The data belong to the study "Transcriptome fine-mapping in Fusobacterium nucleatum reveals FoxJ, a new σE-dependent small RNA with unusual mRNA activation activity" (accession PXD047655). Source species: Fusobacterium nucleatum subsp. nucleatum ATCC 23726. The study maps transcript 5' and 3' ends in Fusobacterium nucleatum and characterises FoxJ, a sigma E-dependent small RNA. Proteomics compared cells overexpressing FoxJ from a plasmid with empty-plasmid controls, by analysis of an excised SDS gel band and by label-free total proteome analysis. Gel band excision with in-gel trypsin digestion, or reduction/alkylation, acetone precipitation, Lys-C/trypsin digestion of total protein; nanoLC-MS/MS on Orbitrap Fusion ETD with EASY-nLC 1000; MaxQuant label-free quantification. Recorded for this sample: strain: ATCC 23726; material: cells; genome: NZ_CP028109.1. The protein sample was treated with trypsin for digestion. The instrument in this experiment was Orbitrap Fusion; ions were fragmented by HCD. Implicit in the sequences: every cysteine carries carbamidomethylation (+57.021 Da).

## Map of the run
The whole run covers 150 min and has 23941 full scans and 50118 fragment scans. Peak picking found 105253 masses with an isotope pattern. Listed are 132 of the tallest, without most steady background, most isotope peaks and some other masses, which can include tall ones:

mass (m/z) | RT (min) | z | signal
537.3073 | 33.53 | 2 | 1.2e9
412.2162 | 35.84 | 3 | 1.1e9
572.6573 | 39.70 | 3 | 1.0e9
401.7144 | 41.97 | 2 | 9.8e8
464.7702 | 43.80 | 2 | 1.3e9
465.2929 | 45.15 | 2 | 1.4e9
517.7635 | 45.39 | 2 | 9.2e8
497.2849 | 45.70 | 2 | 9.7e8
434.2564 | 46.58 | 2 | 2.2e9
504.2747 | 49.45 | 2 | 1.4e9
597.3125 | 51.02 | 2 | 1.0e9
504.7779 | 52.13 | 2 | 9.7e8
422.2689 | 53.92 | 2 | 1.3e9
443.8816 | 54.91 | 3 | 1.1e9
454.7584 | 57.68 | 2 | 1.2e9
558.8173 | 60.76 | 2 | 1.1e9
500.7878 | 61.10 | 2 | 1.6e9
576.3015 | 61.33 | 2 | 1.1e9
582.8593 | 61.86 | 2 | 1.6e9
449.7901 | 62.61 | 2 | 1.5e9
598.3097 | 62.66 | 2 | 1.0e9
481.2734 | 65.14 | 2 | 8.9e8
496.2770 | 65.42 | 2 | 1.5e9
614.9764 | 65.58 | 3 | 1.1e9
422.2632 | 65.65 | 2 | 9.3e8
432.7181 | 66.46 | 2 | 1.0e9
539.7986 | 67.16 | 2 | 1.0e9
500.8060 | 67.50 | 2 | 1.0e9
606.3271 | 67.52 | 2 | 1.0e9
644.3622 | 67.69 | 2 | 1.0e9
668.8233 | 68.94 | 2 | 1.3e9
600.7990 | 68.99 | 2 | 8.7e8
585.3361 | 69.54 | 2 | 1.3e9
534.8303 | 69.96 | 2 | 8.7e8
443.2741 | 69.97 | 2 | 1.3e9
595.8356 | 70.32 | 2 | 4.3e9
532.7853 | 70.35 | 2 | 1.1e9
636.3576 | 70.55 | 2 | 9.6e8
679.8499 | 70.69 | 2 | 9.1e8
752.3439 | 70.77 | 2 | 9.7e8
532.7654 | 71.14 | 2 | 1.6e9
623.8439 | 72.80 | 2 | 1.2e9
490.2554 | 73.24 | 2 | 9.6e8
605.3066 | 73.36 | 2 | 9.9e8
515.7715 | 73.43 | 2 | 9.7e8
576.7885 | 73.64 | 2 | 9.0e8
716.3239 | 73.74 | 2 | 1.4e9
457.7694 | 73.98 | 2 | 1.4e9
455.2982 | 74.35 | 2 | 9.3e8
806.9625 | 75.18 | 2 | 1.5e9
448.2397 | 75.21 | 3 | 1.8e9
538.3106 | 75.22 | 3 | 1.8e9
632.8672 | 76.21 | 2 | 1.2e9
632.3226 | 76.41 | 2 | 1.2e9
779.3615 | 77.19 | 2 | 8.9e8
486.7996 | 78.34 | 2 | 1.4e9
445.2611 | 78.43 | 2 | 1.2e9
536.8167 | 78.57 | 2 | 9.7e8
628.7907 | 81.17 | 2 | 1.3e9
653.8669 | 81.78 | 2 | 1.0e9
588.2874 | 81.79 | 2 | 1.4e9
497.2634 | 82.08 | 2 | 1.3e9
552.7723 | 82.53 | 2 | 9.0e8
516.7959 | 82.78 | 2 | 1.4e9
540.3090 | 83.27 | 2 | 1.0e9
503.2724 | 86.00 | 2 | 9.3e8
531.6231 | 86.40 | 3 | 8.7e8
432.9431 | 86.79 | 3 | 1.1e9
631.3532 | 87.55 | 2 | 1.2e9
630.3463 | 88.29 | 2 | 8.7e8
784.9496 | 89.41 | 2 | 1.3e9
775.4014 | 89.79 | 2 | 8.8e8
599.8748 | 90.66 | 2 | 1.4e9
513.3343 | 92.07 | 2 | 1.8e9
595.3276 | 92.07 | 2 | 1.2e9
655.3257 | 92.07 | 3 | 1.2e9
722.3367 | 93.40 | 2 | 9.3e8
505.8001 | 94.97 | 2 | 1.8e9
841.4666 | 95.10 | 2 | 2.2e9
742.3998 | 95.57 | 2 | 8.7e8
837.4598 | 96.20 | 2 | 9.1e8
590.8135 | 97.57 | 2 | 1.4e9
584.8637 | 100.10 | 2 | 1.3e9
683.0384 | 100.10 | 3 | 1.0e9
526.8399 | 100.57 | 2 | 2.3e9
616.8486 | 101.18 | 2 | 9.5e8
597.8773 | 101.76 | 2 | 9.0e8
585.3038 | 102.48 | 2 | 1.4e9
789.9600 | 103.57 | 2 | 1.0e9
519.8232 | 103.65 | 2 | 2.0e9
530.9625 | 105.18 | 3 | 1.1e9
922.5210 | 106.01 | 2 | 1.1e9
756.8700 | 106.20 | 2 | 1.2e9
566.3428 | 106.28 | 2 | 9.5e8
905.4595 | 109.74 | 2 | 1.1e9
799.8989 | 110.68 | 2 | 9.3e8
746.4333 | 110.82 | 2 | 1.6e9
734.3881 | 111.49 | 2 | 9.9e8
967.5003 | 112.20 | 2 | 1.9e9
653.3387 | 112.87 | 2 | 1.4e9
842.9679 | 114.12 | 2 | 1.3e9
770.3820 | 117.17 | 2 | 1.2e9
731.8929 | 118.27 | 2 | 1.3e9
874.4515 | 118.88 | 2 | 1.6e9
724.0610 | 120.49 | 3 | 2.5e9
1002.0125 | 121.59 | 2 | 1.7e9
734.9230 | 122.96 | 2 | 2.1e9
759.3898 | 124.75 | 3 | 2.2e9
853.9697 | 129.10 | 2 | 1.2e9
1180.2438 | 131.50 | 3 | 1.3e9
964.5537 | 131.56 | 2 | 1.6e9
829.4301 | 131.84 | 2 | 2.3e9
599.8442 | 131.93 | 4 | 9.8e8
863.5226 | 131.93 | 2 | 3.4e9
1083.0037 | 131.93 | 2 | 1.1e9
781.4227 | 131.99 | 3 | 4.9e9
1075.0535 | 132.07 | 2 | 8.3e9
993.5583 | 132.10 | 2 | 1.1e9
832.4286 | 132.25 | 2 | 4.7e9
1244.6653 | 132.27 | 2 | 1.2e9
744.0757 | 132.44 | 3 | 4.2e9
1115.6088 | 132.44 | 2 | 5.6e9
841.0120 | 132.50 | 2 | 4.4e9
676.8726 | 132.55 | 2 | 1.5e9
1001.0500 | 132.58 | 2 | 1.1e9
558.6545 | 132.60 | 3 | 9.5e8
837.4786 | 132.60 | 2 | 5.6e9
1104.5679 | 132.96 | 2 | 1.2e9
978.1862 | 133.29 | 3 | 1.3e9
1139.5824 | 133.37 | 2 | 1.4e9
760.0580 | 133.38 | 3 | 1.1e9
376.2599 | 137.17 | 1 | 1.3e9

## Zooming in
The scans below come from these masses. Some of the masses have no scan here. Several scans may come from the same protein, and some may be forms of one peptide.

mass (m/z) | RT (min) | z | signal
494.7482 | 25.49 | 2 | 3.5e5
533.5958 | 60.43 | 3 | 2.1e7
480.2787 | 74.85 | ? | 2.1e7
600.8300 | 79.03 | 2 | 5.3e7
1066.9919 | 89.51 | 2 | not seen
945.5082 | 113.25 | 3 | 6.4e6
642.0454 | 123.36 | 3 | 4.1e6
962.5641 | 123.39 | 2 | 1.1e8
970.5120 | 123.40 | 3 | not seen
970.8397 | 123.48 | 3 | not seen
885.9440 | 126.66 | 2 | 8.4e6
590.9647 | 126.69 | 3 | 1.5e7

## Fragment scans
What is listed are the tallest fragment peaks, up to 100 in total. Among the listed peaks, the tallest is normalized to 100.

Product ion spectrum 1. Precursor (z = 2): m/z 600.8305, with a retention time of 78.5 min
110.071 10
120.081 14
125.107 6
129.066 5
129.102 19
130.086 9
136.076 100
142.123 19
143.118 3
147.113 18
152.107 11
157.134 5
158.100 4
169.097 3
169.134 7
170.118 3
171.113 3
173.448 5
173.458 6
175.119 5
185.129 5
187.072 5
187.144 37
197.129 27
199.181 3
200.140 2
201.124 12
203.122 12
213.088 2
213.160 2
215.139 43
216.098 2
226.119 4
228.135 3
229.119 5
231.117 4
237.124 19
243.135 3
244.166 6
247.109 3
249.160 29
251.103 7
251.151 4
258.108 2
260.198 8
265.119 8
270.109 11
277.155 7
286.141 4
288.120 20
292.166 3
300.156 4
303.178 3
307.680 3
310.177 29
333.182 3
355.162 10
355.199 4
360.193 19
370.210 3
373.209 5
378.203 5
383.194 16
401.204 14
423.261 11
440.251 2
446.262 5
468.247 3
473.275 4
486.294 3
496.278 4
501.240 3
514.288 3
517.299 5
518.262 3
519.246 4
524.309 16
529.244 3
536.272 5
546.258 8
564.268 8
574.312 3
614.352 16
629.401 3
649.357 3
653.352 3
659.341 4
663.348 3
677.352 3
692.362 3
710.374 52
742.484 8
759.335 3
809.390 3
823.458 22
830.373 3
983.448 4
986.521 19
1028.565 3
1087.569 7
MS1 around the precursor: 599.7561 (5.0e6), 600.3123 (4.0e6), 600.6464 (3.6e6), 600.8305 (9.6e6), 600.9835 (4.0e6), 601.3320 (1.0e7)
Fragment assignments: {"147.113": "y1 +K", "310.177": "y2 +Y", "423.261": "y3 +L", "524.309": "y4 +T", "653.352": "y5 +E", "710.374": "y6 +G", "823.458": "y7 +I", "986.521": "y8 +Y", "1087.569": "y9 +T", "215.139": "b2 +LT", "378.203": "b3 +Y", "677.352": "b6 +IGE", "129.102": "y1-18", "130.086": "y1-17", "292.166": "y2-18", "692.362": "y6-18", "197.129": "b2-18", "360.193": "b3-18", "473.275": "b4-18", "659.341": "b6-18", "187.144": "a2", "649.357": "a6", "143.118": "IG-28 internal", "171.113": "IG internal", "187.072": "GE internal", "237.124": "TY-28 internal", "247.109": "TY-18 internal", "249.160": "YI-28 internal", "265.119": "TY internal", "270.109": "GET-18 internal", "277.155": "YI internal", "288.120": "GET internal", "300.156": "IGE internal", "401.204": "IGET internal", "136.076": "imm. Y"}
Suggested sequence: LTYIGETLYK [99%]
From: Transcriptional regulator, LysR family (HMPREF0397_1536, D5REA1)

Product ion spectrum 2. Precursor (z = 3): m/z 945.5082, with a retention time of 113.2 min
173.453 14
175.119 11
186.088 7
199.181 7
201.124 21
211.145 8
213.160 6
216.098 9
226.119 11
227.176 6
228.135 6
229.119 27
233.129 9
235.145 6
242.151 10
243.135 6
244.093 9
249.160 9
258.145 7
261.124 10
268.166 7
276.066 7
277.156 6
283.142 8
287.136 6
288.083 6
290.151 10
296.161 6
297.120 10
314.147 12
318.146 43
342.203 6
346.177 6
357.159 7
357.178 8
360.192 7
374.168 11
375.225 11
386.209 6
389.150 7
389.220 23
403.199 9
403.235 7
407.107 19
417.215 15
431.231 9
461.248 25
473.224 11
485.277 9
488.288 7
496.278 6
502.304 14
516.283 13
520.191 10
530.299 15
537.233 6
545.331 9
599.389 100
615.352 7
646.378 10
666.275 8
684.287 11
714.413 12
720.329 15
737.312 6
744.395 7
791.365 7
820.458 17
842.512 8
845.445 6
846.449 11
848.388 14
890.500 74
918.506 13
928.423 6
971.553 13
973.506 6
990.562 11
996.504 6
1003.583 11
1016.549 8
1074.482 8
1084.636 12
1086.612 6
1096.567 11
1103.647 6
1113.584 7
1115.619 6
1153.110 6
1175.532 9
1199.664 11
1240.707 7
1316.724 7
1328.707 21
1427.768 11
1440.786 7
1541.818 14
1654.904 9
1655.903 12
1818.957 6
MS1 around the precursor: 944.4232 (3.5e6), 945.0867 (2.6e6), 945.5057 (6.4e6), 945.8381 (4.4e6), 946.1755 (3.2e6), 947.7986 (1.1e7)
Fragment assignments: {"175.119": "y1 +R", "599.389": "y5", "714.413": "y6 +D", "842.512": "y7 +K", "971.553": "y8 +E", "1084.636": "y9 +I", "1199.664": "y10 +D", "1328.707": "y11 +E", "1427.768": "y12 +V", "1541.818": "y13 +N", "1654.904": "y14 +L", "318.146": "b3 +GPY", "417.215": "b4 +V", "530.299": "b5 +L", "1016.549": "b10", "290.151": "a3", "389.220": "a4", "502.304": "a5", "287.136": "SQA internal", "360.192": "PYV internal", "374.168": "SSQA internal", "1655.903": "y14+i"}
Suggested sequence: GPYVLISSQAYLNVEDIEKDPIITR selected as M+1 [95%]
From: Transcriptional regulator, LysR family (HMPREF0397_1536, D5REA1)

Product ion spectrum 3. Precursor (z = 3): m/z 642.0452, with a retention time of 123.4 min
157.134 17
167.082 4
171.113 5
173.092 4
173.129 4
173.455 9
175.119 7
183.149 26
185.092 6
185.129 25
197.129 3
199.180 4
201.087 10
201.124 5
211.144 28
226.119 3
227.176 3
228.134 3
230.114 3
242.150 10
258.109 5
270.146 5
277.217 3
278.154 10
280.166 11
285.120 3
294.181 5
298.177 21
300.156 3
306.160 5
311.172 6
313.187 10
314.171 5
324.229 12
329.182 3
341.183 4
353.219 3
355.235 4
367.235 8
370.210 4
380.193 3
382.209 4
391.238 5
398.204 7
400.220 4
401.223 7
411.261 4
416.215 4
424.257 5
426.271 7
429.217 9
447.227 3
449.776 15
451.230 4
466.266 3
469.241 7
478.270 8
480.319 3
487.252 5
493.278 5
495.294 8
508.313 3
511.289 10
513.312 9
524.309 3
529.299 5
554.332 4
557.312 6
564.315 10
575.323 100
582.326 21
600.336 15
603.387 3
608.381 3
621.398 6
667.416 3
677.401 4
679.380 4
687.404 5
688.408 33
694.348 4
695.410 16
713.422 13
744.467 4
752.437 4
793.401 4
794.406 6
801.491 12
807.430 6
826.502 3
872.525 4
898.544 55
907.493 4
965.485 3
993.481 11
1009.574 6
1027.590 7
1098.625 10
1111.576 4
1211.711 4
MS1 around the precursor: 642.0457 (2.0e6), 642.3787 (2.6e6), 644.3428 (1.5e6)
Fragment assignments: {"278.154": "y2 +MK", "391.238": "y3 +L", "478.270": "y4 +S", "575.323": "y5 +P", "688.408": "y6 +L", "801.491": "y7 +L", "898.544": "y8 +P", "449.776": "y8^2", "1027.590": "y9 +E", "1098.625": "y10 +A", "1211.711": "y11 +I", "185.129": "b2 +IA", "355.235": "b4 +IG", "426.271": "b5 +A", "600.336": "b7 +SS", "713.422": "b8 +I", "826.502": "b9 +I", "557.312": "y5-18", "1009.574": "y9-18", "495.294": "b6-18", "582.326": "b7-18", "695.410": "b8-18", "157.134": "a2", "167.082": "PS-18 internal", "171.113": "IG internal", "173.092": "AE-28 internal", "173.129": "SI-28 internal", "183.149": "PL-28 internal", "185.092": "PS internal", "199.180": "II-28 internal", "201.087": "AE internal", "201.124": "SI internal", "211.144": "PL internal", "227.176": "II internal", "242.150": "AIG internal", "280.166": "LPS-18 internal", "298.177": "LPS internal", "313.187": "AIGA internal", "314.171": "IAE internal", "324.229": "PLL internal", "329.182": "IGAS internal", "411.261": "LLPS internal", "429.217": "PSLM internal", "508.313": "PLLPS internal", "621.398": "PLLPSL internal"}
Suggested sequence: IAIGASSIIAEPLLPSLMK [99%]
From: Transcriptional regulator, LysR family (HMPREF0397_1536, D5REA1)

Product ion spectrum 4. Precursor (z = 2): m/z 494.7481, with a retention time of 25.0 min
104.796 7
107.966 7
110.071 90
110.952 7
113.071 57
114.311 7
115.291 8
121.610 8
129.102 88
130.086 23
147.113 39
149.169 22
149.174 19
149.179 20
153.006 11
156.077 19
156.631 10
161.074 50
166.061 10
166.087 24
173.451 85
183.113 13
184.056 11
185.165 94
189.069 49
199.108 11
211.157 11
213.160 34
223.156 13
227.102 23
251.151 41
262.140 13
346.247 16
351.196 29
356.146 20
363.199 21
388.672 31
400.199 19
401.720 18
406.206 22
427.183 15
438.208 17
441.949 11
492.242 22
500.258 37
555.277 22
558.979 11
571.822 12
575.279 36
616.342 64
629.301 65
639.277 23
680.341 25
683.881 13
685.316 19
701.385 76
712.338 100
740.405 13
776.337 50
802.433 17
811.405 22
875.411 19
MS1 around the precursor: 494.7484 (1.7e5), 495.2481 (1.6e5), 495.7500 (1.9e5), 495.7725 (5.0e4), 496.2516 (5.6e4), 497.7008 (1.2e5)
Fragment assignments: {"156.077": "y1 +H", "500.258": "y4 +STR", "629.301": "y5 +E", "776.337": "y6 +M(+15.99)", "388.672": "y6^2", "875.411": "y7 +V", "438.208": "y7^2", "213.160": "b2 +IV", "712.338": "y6-64", "811.405": "y7-64", "406.206": "y7-64^2", "185.165": "a2", "110.071": "imm. H"}
Suggested sequence: IVM(+15.99)ESTRH [99%]
From: Transcriptional regulator, LysR family (HMPREF0397_1536, D5REA1)

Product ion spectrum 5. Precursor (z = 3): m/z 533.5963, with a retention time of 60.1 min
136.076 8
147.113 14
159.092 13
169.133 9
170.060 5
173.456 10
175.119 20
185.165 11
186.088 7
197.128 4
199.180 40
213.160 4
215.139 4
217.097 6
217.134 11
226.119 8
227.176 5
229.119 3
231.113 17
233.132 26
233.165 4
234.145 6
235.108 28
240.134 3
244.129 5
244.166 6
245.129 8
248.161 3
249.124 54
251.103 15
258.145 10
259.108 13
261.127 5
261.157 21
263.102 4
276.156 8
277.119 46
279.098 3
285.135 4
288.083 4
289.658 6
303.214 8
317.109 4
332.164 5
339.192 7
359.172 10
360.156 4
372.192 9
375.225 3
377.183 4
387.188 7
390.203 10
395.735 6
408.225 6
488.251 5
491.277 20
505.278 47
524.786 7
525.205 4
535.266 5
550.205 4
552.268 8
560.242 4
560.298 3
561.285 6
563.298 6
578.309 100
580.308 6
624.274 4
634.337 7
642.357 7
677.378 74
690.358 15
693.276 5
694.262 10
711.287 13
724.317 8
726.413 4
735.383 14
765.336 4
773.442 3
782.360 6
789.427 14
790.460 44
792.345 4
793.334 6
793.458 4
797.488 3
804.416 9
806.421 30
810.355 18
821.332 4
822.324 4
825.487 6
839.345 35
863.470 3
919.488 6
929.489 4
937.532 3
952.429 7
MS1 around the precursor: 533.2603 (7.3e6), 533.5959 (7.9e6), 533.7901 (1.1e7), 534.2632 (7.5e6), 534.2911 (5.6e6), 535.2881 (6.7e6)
Fragment assignments: no assignments
Suggested sequence: no peptide assigned

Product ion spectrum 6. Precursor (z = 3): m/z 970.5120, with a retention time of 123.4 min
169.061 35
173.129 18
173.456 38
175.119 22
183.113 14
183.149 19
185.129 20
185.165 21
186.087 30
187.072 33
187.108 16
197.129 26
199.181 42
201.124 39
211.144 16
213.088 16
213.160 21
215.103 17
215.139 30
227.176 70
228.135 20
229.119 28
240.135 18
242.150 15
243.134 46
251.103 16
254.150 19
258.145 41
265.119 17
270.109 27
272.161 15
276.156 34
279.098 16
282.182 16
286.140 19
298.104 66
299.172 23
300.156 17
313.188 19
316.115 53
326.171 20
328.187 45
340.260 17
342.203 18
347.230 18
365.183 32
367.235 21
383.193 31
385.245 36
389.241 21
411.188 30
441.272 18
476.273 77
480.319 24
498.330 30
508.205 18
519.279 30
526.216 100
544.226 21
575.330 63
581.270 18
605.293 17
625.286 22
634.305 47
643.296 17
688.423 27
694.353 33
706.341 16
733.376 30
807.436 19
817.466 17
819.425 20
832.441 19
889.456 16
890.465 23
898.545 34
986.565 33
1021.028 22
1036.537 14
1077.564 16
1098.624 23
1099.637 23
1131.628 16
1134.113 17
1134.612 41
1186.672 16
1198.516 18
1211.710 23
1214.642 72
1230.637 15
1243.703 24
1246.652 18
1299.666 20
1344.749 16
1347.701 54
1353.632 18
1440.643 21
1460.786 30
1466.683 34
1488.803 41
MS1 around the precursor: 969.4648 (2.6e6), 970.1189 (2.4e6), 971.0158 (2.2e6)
Fragment assignments: {"276.156": "y2 +EK", "389.241": "y3 +I", "476.273": "y4 +S", "688.423": "y6 +IV", "817.466": "y7 +E", "1131.628": "y10 +SNL", "1246.652": "y11 +D", "1347.701": "y12 +T", "1460.786": "y13 +I", "1021.028": "y18^2", "1077.564": "y19^2 +I", "1134.113": "y20^2 +I", "187.072": "b2 +EG", "316.115": "b3 +E", "544.226": "b5 +LD", "643.296": "b6 +V", "258.145": "y2-18", "169.061": "b2-18", "298.104": "b3-18", "411.188": "b4-18", "526.216": "b5-18", "625.286": "b6-18", "300.156": "GEL internal", "328.187": "LDV internal", "340.260": "III internal", "342.203": "IID internal", "441.272": "LDVI internal", "1134.612": "y20^2+i"}
Suggested sequence: EGELDVIIIDSQHITDSNLEIVSIEK [90%]
From: Transcriptional regulator, LysR family (HMPREF0397_1536, D5REA1)

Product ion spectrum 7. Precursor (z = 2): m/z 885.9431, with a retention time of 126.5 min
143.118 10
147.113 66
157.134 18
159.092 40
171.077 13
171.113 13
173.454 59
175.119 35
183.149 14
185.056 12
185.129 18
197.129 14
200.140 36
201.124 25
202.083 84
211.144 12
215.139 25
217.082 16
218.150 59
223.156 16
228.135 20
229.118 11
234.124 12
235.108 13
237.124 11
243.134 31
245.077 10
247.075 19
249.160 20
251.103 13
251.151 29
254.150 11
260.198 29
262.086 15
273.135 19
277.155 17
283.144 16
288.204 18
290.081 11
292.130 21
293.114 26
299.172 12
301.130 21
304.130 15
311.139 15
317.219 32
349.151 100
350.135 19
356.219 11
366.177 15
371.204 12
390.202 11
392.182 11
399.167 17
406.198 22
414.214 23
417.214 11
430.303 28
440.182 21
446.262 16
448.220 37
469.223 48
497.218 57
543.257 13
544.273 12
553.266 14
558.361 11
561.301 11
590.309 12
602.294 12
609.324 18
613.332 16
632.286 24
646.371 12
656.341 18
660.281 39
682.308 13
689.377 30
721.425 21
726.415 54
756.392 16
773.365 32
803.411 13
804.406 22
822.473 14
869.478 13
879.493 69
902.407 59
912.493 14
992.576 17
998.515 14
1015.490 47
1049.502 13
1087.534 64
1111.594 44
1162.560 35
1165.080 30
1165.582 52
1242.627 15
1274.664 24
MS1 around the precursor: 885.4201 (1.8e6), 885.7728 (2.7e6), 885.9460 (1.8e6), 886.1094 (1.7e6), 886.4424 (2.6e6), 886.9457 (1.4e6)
Fragment assignments: {"147.113": "y1 +K", "218.150": "y2 +A", "317.219": "y3 +V", "446.262": "y4 +E", "609.324": "y5 +Y", "756.392": "y6 +F", "869.478": "y7 +I", "998.515": "y8 +E", "1111.594": "y9 +L", "1274.664": "y10 +Y", "247.075": "b2 +MD", "497.218": "b4 +LH", "660.281": "b5 +Y", "773.365": "b6 +L", "902.407": "b7 +E", "1015.490": "b8 +I", "1162.560": "b9 +F", "200.140": "y2-18", "201.124": "y2-17", "469.223": "a4", "632.286": "a5", "356.219": "LEI internal", "366.177": "DLH internal", "390.202": "EIF internal", "392.182": "YEV internal", "406.198": "YLE internal", "414.214": "LHY internal", "440.182": "FYE internal", "543.257": "HYLE internal", "553.266": "EIFY internal"}
Suggested sequence: MDLHYLEIFYEVAK [99%]
From: a variant or close relative of Transcriptional regulator, LysR family (HMPREF0397_1536, D5REA1)
Looks chimeric with: SNFVITCESLYADYLGTYQGIIK, charge 3, m/z 885.77; its peaks: b2 202.083, y2 260.198, b3 349.151, y4 430.303, b4 448.220, y5 558.361, b5 561.301, y6 721.425, y7 822.473, y8 879.493, y9 992.576

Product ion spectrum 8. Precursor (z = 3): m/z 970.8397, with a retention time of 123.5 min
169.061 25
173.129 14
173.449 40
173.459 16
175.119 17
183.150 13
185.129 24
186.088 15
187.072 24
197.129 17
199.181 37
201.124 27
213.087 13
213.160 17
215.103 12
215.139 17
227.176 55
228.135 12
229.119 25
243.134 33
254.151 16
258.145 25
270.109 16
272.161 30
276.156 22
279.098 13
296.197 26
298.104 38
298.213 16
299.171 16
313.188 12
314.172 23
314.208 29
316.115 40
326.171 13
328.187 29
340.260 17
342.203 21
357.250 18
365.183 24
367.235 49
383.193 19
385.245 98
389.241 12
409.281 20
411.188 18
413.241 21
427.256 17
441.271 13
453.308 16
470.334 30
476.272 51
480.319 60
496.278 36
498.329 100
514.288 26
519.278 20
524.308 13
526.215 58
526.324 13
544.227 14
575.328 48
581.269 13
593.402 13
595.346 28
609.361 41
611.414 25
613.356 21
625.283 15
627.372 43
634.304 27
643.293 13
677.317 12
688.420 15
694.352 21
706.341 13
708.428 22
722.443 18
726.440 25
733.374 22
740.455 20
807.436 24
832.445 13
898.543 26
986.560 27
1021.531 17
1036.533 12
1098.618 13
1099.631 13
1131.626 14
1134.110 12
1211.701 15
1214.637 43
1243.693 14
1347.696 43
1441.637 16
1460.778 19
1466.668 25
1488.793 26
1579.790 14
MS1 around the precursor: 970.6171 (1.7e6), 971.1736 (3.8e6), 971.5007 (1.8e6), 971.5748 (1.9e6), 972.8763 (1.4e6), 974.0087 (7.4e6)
Fragment assignments: {"276.156": "y2 +EK", "389.241": "y3 +I", "476.272": "y4 +S", "688.420": "y6 +IV", "1131.626": "y10", "1347.696": "y12 +TD", "1460.778": "y13 +I", "1134.110": "y20^2", "187.072": "b2 +EG", "316.115": "b3 +E", "544.227": "b5 +LD", "643.293": "b6 +V", "258.145": "y2-18", "514.288": "y9-17^2", "169.061": "b2-18", "298.104": "b3-18", "411.188": "b4-18", "526.215": "b5-18", "625.283": "b6-18", "328.187": "LDV internal", "340.260": "III internal", "342.203": "IID internal", "441.271": "LDVI internal"}
Suggested sequence: EGELDVIIIDSQHITDSNLEIVSIEK selected as M+1 [90%]
From: Transcriptional regulator, LysR family (HMPREF0397_1536, D5REA1)

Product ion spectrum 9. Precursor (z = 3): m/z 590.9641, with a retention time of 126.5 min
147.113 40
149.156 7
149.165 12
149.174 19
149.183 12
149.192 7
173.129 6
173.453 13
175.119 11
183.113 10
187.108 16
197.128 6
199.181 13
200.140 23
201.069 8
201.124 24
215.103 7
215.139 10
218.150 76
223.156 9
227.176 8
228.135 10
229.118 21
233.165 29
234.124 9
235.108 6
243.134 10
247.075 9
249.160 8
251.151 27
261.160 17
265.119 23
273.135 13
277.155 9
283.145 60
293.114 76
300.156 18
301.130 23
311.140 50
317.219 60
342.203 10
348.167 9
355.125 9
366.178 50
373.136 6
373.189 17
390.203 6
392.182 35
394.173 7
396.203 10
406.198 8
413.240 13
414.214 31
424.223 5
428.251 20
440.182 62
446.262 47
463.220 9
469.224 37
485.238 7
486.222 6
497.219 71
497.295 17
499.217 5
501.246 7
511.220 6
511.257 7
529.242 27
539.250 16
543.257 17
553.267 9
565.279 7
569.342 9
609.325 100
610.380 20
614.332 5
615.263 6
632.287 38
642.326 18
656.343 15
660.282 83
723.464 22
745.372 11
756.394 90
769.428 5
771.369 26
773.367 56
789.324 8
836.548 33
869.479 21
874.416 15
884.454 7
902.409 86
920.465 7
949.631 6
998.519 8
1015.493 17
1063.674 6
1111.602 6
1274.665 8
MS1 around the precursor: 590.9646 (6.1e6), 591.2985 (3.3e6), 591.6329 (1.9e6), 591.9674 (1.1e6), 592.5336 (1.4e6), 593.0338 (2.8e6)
Same neutral mass as scan 7, at another charge and at about the same time. Shared peaks include that scan's y3, y4, y5, y6, y7, y8, y9 and y10.
Fragment assignments: {"147.113": "y1 +K", "218.150": "y2 +A", "317.219": "y3 +V", "446.262": "y4 +E", "609.325": "y5 +Y", "756.394": "y6 +F", "869.479": "y7 +I", "998.519": "y8 +E", "1111.602": "y9 +L", "1274.665": "y10 +Y", "247.075": "b2 +MD", "497.219": "b4 +LH", "660.282": "b5 +Y", "773.367": "b6 +L", "902.409": "b7 +E", "1015.493": "b8 +I", "200.140": "y2-18", "201.124": "y2-17", "428.251": "y4-18", "469.224": "a4", "632.287": "a5", "745.372": "a6", "874.416": "a7", "300.156": "EVA internal", "366.178": "DLH internal", "390.203": "EIF internal", "392.182": "YEV internal", "406.198": "YLE internal", "414.214": "LHY internal", "424.223": "IFY internal", "440.182": "FYE internal", "463.220": "YEVA internal", "529.242": "DLHY internal", "539.250": "FYEV internal", "543.257": "HYLE internal", "553.267": "EIFY internal"}
Suggested sequence: MDLHYLEIFYEVAK [99%]
From: a variant or close relative of Transcriptional regulator, LysR family (HMPREF0397_1536, D5REA1)

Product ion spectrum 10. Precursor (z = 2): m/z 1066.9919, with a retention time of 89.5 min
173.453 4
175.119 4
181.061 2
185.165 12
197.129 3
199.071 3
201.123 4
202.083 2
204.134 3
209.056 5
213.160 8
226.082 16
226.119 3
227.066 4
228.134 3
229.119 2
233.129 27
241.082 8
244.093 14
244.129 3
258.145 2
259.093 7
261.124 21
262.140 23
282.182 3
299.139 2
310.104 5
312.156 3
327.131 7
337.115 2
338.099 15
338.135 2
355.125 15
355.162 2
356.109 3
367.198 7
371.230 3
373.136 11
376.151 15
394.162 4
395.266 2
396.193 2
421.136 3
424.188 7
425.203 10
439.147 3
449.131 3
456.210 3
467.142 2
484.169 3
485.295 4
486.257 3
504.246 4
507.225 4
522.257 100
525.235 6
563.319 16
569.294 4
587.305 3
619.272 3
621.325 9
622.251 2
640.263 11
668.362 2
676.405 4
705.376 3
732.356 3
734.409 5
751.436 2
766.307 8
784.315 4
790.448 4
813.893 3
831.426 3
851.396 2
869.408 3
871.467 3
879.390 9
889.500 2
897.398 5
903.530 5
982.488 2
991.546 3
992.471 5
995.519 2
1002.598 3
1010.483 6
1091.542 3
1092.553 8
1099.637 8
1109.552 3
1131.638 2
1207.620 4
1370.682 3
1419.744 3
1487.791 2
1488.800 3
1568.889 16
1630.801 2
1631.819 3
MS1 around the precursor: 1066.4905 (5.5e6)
Fragment assignments: no assignments
Suggested sequence: unidentified
Several fragments fit a peptide of similar m/z: ENEEPYYTDGSILVPYDK, charge 2, m/z 1066.48; its peaks: b2 244.093, y2 262.140, b3 373.136, y3 425.203, y4 522.257, y5 621.325, y6 734.409, y9 991.546, y11 1207.620, y12 1370.682, y14 1630.801

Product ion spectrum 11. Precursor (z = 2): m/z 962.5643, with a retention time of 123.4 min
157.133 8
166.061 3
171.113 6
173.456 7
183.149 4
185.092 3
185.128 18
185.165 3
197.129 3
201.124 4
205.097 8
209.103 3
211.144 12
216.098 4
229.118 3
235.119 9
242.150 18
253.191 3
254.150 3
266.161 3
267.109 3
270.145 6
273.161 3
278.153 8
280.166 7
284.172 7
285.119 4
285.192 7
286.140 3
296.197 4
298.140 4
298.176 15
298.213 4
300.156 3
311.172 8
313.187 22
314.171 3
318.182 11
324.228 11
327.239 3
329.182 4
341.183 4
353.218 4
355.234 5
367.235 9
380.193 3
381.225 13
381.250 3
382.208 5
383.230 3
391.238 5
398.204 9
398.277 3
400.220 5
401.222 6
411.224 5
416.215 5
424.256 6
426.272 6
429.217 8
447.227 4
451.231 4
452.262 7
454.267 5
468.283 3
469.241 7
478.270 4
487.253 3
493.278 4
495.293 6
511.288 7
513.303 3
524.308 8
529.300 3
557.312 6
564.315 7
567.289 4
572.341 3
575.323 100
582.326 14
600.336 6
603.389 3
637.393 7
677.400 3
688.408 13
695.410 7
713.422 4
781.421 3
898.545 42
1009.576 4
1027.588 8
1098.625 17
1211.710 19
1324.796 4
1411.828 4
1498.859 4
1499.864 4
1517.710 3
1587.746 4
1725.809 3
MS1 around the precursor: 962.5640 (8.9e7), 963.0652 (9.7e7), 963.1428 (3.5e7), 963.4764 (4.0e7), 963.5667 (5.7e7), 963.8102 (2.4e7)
Same neutral mass as scan 3, at another charge and at about the same time. The peaks in common include scan 3's y3, y4, y5, y6, y8, y9, y10 and y11.
Fragment assignments: {"278.153": "y2 +MK", "391.238": "y3 +L", "478.270": "y4 +S", "575.323": "y5 +P", "688.408": "y6 +L", "898.545": "y8 +PL", "1027.588": "y9 +E", "1098.625": "y10 +A", "1211.710": "y11 +I", "1324.796": "y12 +I", "1411.828": "y13 +S", "1498.859": "y14 +S", "185.128": "b2 +IA", "298.213": "b3 +I", "355.234": "b4 +G", "426.272": "b5 +A", "513.303": "b6 +S", "600.336": "b7 +S", "713.422": "b8 +I", "557.312": "y5-18", "1009.576": "y9-18", "495.293": "b6-18", "582.326": "b7-18", "695.410": "b8-18", "157.133": "a2", "327.239": "a4", "398.277": "a5", "572.341": "a7", "171.113": "IG internal", "183.149": "PL-28 internal", "185.092": "PS internal", "201.124": "SI internal", "211.144": "PL internal", "216.098": "GAS internal", "242.150": "AIG internal", "280.166": "LPS-18 internal", "298.140": "AEP internal", "298.176": "LPS internal", "313.187": "AIGA internal", "314.171": "IAE internal", "324.228": "PLL internal", "329.182": "IGAS internal", "411.224": "IAEP internal", "429.217": "PSLM internal", "1499.864": "y14+i"}
Suggested sequence: IAIGASSIIAEPLLPSLMK [99%]
From: Transcriptional regulator, LysR family (HMPREF0397_1536, D5REA1)

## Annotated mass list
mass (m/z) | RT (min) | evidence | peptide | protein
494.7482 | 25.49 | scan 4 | IVM(+15.99)ESTRH | Transcriptional regulator, LysR family (D5REA1)
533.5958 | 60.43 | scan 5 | unlabelled | -
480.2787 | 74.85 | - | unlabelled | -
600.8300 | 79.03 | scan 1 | LTYIGETLYK | Transcriptional regulator, LysR family (D5REA1)
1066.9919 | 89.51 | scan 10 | unlabelled | -
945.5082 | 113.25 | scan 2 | GPYVLISSQAYLNVEDIEKDPIITR selected as M+1 | Transcriptional regulator, LysR family (D5REA1)
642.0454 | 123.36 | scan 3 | IAIGASSIIAEPLLPSLMK | Transcriptional regulator, LysR family (D5REA1)
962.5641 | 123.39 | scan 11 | IAIGASSIIAEPLLPSLMK | Transcriptional regulator, LysR family (D5REA1)
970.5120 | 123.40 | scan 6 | EGELDVIIIDSQHITDSNLEIVSIEK | Transcriptional regulator, LysR family (D5REA1)
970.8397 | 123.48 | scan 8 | EGELDVIIIDSQHITDSNLEIVSIEK selected as M+1 | Transcriptional regulator, LysR family (D5REA1)
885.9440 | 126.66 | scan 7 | MDLHYLEIFYEVAK | a variant or close relative of Transcriptional regulator, LysR family (D5REA1)
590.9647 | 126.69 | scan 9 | MDLHYLEIFYEVAK | a variant or close relative of Transcriptional regulator, LysR family (D5REA1)

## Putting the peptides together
- Scans 1, 2, 3, 4, 6, 7, 8, 9 and 11: 6 peptides of Transcriptional regulator, LysR family (HMPREF0397_1536, D5REA1) or of its close relatives.